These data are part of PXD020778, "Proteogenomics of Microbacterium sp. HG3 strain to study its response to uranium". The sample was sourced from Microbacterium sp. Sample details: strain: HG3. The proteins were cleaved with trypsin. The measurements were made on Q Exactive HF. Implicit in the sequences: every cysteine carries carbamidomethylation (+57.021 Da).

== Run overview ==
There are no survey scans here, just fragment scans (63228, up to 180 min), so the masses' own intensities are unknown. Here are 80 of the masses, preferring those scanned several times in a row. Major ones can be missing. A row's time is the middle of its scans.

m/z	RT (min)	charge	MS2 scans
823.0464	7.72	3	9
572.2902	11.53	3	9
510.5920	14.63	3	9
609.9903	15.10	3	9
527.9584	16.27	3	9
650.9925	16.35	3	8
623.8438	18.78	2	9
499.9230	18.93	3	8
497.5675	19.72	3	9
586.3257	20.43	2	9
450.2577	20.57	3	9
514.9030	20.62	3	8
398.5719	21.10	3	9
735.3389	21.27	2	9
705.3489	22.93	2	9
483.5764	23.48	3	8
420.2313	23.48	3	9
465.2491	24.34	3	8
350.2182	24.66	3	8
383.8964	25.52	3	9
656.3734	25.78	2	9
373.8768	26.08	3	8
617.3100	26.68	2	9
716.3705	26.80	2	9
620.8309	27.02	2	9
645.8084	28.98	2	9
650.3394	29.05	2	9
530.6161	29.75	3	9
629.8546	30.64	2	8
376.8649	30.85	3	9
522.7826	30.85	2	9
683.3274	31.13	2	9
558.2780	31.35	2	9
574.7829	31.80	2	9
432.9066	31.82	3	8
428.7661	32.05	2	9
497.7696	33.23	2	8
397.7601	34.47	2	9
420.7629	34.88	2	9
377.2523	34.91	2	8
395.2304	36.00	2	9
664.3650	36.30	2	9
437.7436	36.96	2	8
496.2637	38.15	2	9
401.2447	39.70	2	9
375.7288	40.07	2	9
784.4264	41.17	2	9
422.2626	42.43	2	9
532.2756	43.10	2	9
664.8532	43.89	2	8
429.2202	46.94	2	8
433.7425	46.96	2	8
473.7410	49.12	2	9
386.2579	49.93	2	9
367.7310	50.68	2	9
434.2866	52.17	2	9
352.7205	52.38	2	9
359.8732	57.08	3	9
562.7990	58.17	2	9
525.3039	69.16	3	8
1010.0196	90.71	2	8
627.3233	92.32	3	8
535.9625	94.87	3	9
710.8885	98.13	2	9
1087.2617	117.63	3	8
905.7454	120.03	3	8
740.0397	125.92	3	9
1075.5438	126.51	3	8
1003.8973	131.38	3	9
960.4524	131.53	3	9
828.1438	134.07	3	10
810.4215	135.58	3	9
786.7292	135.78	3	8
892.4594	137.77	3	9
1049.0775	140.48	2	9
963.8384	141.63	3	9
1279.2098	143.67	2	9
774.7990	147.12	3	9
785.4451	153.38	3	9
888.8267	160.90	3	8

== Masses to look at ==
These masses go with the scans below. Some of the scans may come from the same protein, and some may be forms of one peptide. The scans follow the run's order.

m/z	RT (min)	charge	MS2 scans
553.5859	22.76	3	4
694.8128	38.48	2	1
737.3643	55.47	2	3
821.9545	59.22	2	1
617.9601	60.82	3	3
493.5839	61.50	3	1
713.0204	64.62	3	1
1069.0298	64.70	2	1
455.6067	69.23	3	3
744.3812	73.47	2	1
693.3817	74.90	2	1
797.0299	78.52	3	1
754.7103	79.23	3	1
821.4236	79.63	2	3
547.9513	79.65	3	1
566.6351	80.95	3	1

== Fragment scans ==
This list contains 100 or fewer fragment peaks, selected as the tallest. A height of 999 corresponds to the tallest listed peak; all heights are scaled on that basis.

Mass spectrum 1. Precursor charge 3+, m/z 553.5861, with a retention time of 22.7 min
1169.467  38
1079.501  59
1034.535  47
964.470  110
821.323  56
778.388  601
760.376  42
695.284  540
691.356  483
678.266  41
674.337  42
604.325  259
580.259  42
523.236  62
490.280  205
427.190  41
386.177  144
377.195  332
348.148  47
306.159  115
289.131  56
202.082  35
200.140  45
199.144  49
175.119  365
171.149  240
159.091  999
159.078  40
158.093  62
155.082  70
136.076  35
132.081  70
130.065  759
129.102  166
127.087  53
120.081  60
First choice: NRDHGDWSSNIAMR
Est. probability: 0.99
Other contenders: nothing close
Source protein: Arginine--tRNA ligase (argS, A0AAD3X4N5, Microbacterium maritypicum)
Assigned peaks:
y1-NH3: 158.093
imm W: 159.091
y1: 175.119
internal SN: 202.082
y2-NH3: 289.131
y2: 306.159
b6++: 348.148
y3: 377.195
b3: 386.177
y4: 490.280
b4: 523.236
b5: 580.259
y5: 604.325
y6-NH3: 674.337
b6-NH3: 678.266
y6: 691.356
b6: 695.284
y7-H2O: 760.376
y7: 778.388
y8: 964.470
y9: 1079.501
b10: 1169.467

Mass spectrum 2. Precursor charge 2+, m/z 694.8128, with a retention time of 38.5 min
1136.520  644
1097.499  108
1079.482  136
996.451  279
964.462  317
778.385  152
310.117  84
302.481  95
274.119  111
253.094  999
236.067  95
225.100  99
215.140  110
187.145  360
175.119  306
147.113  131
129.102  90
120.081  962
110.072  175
Relative to scan 1, this peptide measures about 270.13 Da lighter. The peaks in common include that scan's y1, y7, y8 and y9.
First choice: DHGDWSSNIAMR
Est. probability: 0.85
Other contenders: nothing close
Source protein: Arginine--tRNA ligase (argS, A0AAD3X4N5, Microbacterium maritypicum)
Assigned peaks:
imm H: 110.072
y1: 175.119
a2: 225.100
b2: 253.094
internal WS: 274.119
b3: 310.117
y7: 778.385
y8: 964.462
y9: 1079.482
y10: 1136.520

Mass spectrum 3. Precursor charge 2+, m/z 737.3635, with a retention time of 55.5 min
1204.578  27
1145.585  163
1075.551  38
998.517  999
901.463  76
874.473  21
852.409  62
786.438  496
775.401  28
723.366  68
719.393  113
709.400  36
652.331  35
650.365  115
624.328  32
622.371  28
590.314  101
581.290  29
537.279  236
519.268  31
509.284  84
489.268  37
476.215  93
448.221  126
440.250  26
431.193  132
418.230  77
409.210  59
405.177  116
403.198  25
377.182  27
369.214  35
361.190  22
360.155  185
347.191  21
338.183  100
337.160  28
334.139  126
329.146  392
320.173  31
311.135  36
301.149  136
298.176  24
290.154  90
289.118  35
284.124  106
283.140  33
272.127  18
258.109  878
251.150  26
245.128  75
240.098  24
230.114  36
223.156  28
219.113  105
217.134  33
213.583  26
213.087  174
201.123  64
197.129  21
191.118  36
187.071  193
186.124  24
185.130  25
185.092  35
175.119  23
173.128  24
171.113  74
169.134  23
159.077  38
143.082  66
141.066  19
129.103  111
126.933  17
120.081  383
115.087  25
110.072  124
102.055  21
First choice: ADAAFPDPVTAAAEK
Est. probability: 0.99
Other contenders: nothing close
Assigned peaks:
imm E: 102.055
internal AA-CO: 115.087
imm F: 120.081
y1-H2O: 129.103
internal AA: 143.082
a2: 159.077
internal PV-CO: 169.134
internal VT-CO: 173.128
internal PD-CO: 185.092
b2: 187.071
internal AF-CO: 191.118
internal PV: 197.129
internal VT: 201.123
internal PD: 213.087
internal FP-CO: 217.134
internal AF: 219.113
a3: 230.114
b3-H2O: 240.098
internal FP: 245.128
b3: 258.109
internal PVT: 298.176
a4: 301.149
b4-H2O: 311.135
b4: 329.146
y3: 347.191
internal FPD: 360.155
internal PVTA: 369.214
internal DAAF: 405.177
internal PDPV: 409.210
y4: 418.230
internal AFPD: 431.193
internal PVTAA: 440.250
a5: 448.221
b5: 476.215
y5: 489.268
internal PDPVTA: 581.290
y6: 590.314
y8: 786.438
y9: 901.463
y10: 998.517
y11: 1145.585

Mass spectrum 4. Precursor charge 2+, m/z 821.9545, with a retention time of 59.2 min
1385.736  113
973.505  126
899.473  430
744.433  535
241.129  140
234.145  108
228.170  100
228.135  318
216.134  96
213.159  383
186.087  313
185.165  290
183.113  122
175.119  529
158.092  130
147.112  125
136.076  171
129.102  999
First choice: TRLWLNDATGQVLR
Est. probability: 0.90
Other contenders: nothing close
Source protein: Arginine--tRNA ligase (argS, A0AAD3X4N5, Microbacterium maritypicum)
Assigned peaks:
y1-NH3: 158.092
y1: 175.119
b2-NH3: 241.129
y7: 744.433
b7: 899.473
y9: 973.505
y12: 1385.736

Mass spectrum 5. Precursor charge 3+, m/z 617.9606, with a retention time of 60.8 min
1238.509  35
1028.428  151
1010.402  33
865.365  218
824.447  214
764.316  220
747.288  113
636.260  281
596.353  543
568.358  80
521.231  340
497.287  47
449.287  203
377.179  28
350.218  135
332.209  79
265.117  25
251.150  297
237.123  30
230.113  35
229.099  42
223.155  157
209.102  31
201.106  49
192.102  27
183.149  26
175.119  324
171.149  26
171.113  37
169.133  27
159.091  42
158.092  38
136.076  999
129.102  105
First choice: no confident match

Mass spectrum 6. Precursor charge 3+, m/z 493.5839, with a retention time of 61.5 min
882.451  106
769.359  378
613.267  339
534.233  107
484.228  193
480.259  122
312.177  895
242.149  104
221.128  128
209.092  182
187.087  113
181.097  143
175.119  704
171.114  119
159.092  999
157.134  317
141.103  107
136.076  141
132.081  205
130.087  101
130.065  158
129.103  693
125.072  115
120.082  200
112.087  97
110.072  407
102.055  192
First choice: EPLWALGVEGDHR
Est. probability: 0.99
Other contenders: nothing close
Source protein: ABC transporter ATP-binding protein (PWF71_10380, A0AAJ5V9T4, Microbacterium maritypicum)
Assigned peaks:
a1: 102.055
imm H: 110.072
imm R-NH3: 112.087
imm W: 159.092
internal LG: 171.114
y1: 175.119
b2-H2O: 209.092
internal ALG: 242.149
y2: 312.177
y4: 484.228
y5: 613.267
y7: 769.359
y8: 882.451

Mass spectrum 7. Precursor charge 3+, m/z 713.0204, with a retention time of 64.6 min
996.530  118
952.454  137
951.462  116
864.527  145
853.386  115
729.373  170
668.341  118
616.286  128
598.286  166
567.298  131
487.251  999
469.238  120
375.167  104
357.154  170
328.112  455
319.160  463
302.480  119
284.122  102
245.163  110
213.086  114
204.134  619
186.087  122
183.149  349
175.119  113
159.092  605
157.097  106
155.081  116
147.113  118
First choice: VGLPDDPATQM[+15.9949]GPIIEPADGK
Est. probability: 0.90
Other contenders: nothing close
Assigned peaks:
y1: 147.113
internal GP: 155.081
b2: 157.097
y2: 204.134
internal PD: 213.086
internal DPA: 284.122
y3: 319.160
internal PDD: 328.112
y5-H2O: 469.238
y5: 487.251
y6-H2O: 598.286
y6: 616.286
y7: 729.373
y10: 996.530

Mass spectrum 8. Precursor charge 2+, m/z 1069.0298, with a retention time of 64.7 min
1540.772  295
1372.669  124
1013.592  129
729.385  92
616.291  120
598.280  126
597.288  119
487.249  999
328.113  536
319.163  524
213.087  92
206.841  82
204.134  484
The same neutral mass as scan 7, at another charge and at about the same time. Shared peaks include scan 7's y2, y3, y5, y6 and y7.
First choice: VGLPDDPATQM[+15.9949]GPIIEPADGK
Est. probability: 0.90
Other contenders: nothing close
Assigned peaks:
y2: 204.134
internal PD: 213.087
y3: 319.163
internal PDD: 328.113
y5: 487.249
b6: 597.288
y6-H2O: 598.280
y6: 616.291
y7: 729.385
y13: 1372.669
y15: 1540.772

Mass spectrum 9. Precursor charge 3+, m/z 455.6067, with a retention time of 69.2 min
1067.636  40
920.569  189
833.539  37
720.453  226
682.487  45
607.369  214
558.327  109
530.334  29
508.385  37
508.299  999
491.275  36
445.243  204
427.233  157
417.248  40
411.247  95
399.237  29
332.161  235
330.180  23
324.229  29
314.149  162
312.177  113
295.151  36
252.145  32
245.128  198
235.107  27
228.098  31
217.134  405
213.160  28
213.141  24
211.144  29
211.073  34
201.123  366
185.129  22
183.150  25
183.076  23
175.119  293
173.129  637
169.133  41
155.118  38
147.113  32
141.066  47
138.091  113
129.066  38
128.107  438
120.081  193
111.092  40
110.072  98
First choice: VTPFSIIVPVHR
Est. probability: 0.99
Other contenders: nothing close
Assigned peaks:
imm H: 110.072
imm F: 120.081
a2: 173.129
y1: 175.119
b2: 201.123
internal IV: 213.160
internal PF-CO: 217.134
internal FS: 235.107
internal PF: 245.128
y2-NH3: 295.151
y2: 312.177
internal PFS-H2O: 314.149
internal PFS: 332.161
y3: 411.247
a4: 417.248
b4-H2O: 427.233
b4: 445.243
y4-NH3: 491.275
y4: 508.299
internal PFSII: 558.327
y5: 607.369
y6: 720.453
y7: 833.539
y8: 920.569
y9: 1067.636

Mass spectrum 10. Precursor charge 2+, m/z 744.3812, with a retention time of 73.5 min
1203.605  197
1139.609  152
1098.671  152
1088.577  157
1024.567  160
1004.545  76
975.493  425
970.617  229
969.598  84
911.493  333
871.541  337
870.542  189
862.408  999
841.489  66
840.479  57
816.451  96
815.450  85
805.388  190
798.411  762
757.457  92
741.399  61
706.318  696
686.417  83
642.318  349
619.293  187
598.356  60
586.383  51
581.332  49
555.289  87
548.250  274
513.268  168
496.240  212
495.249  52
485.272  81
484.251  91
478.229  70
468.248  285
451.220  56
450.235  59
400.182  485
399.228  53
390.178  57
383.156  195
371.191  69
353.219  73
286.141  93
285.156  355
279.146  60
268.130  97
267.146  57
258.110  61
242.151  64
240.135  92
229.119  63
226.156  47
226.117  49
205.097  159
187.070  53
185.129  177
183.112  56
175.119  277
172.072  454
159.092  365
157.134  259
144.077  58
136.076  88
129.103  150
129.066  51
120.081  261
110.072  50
First choice: NGLDLLGVSAPERM[+15.9949]
Est. probability: 0.99
Other contenders: nothing close
Source protein: Arginine--tRNA ligase (argS, A0AAD3X4N5, Microbacterium maritypicum)
Assigned peaks:
a2: 144.077
b2: 172.072
internal LD: 229.119
b3-H2O: 267.146
b3-NH3: 268.130
b3: 285.156
internal GLD: 286.141
b4-NH3: 383.156
b4: 400.182
y4-CH4SO: 484.251
a5: 485.272
b5-NH3: 496.240
b5: 513.268
y4: 548.250
y5-CH4SO: 555.289
y5: 619.293
y6-CH4SO: 642.318
y6: 706.318
y8-CH4SO: 798.411
y7: 805.388
y8: 862.408
y9-CH4SO: 911.493
y9: 975.493
y10: 1088.577
y11-CH4SO: 1139.609
y11: 1203.605

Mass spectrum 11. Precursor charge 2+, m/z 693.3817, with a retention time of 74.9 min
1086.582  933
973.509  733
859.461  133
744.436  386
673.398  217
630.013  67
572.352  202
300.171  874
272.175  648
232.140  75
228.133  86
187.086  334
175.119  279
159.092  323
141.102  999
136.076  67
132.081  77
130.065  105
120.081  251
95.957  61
Relative to scan 4, the neutral mass is about 257.15 Da lighter. The peaks in common include scan 4's y1, y7 and y9.
First choice: LWLNDATGQVLR
Est. probability: 0.99
Other contenders: nothing close
Source protein: Arginine--tRNA ligase (argS, A0AAD3X4N5, Microbacterium maritypicum)
Assigned peaks:
imm W: 159.092
y1: 175.119
internal LN: 228.133
a2: 272.175
b2: 300.171
y5: 572.352
y6: 673.398
y7: 744.436
y8: 859.461
y9: 973.509
y10: 1086.582

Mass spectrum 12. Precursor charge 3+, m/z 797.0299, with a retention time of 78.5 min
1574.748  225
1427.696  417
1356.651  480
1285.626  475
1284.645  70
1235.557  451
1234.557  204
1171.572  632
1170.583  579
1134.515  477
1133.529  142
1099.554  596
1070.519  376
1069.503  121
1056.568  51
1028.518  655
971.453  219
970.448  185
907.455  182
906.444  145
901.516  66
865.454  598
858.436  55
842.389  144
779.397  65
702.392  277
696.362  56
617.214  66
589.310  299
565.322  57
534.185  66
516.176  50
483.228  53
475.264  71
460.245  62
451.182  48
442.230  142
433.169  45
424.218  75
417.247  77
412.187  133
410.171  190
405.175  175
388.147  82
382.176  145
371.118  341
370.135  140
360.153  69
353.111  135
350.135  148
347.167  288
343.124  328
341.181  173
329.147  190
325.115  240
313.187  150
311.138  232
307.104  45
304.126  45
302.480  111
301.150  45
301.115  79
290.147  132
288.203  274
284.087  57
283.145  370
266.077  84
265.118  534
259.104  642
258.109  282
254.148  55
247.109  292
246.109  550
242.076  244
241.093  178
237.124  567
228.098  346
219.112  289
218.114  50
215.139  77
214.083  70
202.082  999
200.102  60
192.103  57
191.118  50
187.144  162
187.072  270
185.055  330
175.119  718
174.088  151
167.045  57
First choice: SNGEYTYFAADAAYYLNKGDR
Est. probability: 0.99
Other contenders: nothing close
Source protein: Arginine--tRNA ligase (argS, A0AAD3X4N5, Microbacterium maritypicum)
Assigned peaks:
y3++: 174.088
y1: 175.119
b2-NH3: 185.055
internal GE: 187.072
internal FA-CO: 191.118
b2: 202.082
internal FA: 219.112
internal YT-CO: 237.124
b3-H2O: 241.093
b3-NH3: 242.076
internal YT-H2O: 247.109
internal AAD: 258.109
b3: 259.104
internal YT: 265.118
internal YF-CO: 283.145
y2: 290.147
internal NGE: 301.115
internal KGD: 301.150
internal YF: 311.138
internal AADA: 329.147
y3: 347.167
internal GEY: 350.135
a4: 360.153
b4-H2O: 370.135
b4-NH3: 371.118
internal YFA: 382.176
b4: 388.147
internal FAAD: 405.175
internal TYF: 412.187
internal GEYT: 451.182
y4: 475.264
internal TYFA: 483.228
b5-NH3: 534.185
y5: 589.310
y6: 702.392
y7: 865.454
y8: 1028.518
y9: 1099.554
y10: 1170.583
y11: 1285.626
y12: 1356.651
y13: 1427.696
y14: 1574.748
Probable co-eluting peptide: SGTLTYQM[+15.9949]MFELR [z=2] - b3 246.109, y2 288.203, y3 417.247, y6 842.389, y7 970.448, y9 1234.557

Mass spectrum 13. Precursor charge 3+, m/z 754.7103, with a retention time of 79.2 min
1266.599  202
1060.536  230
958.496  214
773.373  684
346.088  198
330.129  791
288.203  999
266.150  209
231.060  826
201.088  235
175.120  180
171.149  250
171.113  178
First choice: DDVLGVFGDPSVTGKPTGDDLR via the M+2 peak
Est. probability: 0.90
Other contenders: nothing close
Assigned peaks:
internal LG: 171.113
y1: 175.120
b2: 231.060
y2: 288.203
b3: 330.129
y7: 773.373
y9: 958.496

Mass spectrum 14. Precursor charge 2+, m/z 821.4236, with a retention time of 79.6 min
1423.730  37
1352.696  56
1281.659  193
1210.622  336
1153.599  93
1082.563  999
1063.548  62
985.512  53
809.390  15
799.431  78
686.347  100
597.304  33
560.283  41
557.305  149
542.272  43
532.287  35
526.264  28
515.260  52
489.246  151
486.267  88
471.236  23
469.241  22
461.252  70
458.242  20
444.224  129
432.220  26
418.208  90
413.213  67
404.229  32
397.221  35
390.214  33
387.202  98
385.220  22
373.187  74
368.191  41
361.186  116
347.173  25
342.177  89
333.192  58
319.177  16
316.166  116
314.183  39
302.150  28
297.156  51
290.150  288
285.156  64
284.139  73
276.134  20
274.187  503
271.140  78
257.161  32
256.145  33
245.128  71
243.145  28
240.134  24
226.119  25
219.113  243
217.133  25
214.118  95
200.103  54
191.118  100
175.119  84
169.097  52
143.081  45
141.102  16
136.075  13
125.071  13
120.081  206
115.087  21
First choice: FAAAAGAPWLEAPDVR
Est. probability: 0.99
Other contenders: nothing close
Assigned peaks:
internal AA-CO: 115.087
imm F: 120.081
internal AP-CO: 141.102
internal AA: 143.081
internal AP: 169.097
y1: 175.119
a2: 191.118
internal AAG: 200.103
internal AAA: 214.118
b2: 219.113
internal GAP: 226.119
internal PW-CO: 256.145
y2-NH3: 257.161
internal AAAG: 271.140
y2: 274.187
internal PW: 284.139
internal AAAA: 285.156
b3: 290.150
internal AGAP: 297.156
a4: 333.192
b4: 361.186
internal PWL: 397.221
a5: 404.229
b5: 432.220
a6: 461.252
y4-NH3: 469.241
b6-H2O: 471.236
y4: 486.267
b6: 489.246
internal PWLE: 526.264
a7: 532.287
b7-H2O: 542.272
y5: 557.305
b7: 560.283
y11-NH3++: 597.304
y6: 686.347
y7: 799.431
y8: 985.512
y9: 1082.563
y10: 1153.599
y11: 1210.622
y12: 1281.659
y13: 1352.696
y14: 1423.730

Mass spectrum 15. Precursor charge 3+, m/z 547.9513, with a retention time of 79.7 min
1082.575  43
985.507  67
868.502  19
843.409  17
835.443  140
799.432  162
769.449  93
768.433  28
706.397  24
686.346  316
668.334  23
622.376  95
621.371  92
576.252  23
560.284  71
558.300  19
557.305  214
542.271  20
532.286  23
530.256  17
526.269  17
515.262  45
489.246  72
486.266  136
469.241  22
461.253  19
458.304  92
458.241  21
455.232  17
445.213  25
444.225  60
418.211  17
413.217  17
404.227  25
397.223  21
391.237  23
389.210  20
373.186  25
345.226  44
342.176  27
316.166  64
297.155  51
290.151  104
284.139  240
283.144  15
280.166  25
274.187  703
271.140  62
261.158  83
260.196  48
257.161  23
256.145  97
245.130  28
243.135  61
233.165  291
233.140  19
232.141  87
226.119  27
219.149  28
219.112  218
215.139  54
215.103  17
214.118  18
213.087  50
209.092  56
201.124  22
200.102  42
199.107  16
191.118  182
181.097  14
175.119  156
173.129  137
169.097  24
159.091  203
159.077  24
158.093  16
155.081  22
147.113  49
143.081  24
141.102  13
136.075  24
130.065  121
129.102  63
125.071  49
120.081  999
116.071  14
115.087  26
The same neutral mass as scan 14, at another charge and at about the same time. Recurring here: that scan's y1, y2, y4, y5, y6, y7, y8 and y9.
First choice: FAAAAGAPWLEAPDVR
Est. probability: 0.99
Other contenders: nothing close
Assigned peaks:
internal AA-CO: 115.087
imm F: 120.081
internal AP-CO: 141.102
internal AA: 143.081
y1-NH3: 158.093
imm W: 159.091
internal AP: 169.097
y1: 175.119
a2: 191.118
internal AAG: 200.102
internal PD: 213.087
internal AAA: 214.118
internal DV: 215.103
internal LE-CO: 215.139
b2: 219.112
internal GAP: 226.119
internal LE: 243.135
internal PW-CO: 256.145
y2-NH3: 257.161
internal AAAG: 271.140
y2: 274.187
internal PW: 284.139
b3: 290.151
internal AGAP: 297.155
y3: 389.210
internal PWL: 397.223
a6: 461.253
y4-NH3: 469.241
y4: 486.266
b6: 489.246
internal PWLE: 526.269
a7: 532.286
p-NH3+++: 542.271
y5: 557.305
b7: 560.284
y6-H2O: 668.334
y6: 686.346
y7: 799.432
b9: 843.409
y8: 985.507
y9: 1082.575

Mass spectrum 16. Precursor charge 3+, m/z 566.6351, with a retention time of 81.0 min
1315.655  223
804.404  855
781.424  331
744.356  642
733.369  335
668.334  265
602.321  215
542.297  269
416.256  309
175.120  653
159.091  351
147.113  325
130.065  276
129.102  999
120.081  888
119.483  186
First choice: HSATATVLIAMADAAVR
Est. probability: 0.90
Other contenders: nothing close
Assigned peaks:
y1: 175.120
y4: 416.256
y6: 602.321
b7: 668.334
y7: 733.369
b8: 781.424
y8: 804.404

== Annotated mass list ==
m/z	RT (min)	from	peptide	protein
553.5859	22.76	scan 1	NRDHGDWSSNIAMR	argS
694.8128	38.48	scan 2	DHGDWSSNIAMR	argS
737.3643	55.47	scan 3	ADAAFPDPVTAAAEK	-
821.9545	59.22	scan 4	TRLWLNDATGQVLR	argS
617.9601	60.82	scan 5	no label	-
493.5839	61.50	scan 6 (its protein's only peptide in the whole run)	EPLWALGVEGDHR	ABC transporter ATP-binding protein (A0AAJ5V9T4) (rests on one peptide)
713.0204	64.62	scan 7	VGLPDDPATQM[+15.9949]GPIIEPADGK	-
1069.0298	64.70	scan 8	VGLPDDPATQM[+15.9949]GPIIEPADGK	-
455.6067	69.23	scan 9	VTPFSIIVPVHR	-
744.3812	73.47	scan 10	NGLDLLGVSAPERM[+15.9949]	argS
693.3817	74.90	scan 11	LWLNDATGQVLR	argS
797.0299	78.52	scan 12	SNGEYTYFAADAAYYLNKGDR	argS
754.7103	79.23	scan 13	DDVLGVFGDPSVTGKPTGDDLR via the M+2 peak	-
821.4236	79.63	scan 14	FAAAAGAPWLEAPDVR	-
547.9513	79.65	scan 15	FAAAAGAPWLEAPDVR	-
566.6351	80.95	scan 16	HSATATVLIAMADAAVR	-

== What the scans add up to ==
- Scans 1, 2, 4, 10, 11 and 12: 6 peptides of Arginine--tRNA ligase (argS, A0AAD3X4N5, Microbacterium maritypicum). These scans cover residues 41-54, 309-329 and 527-554 of its 554 residues.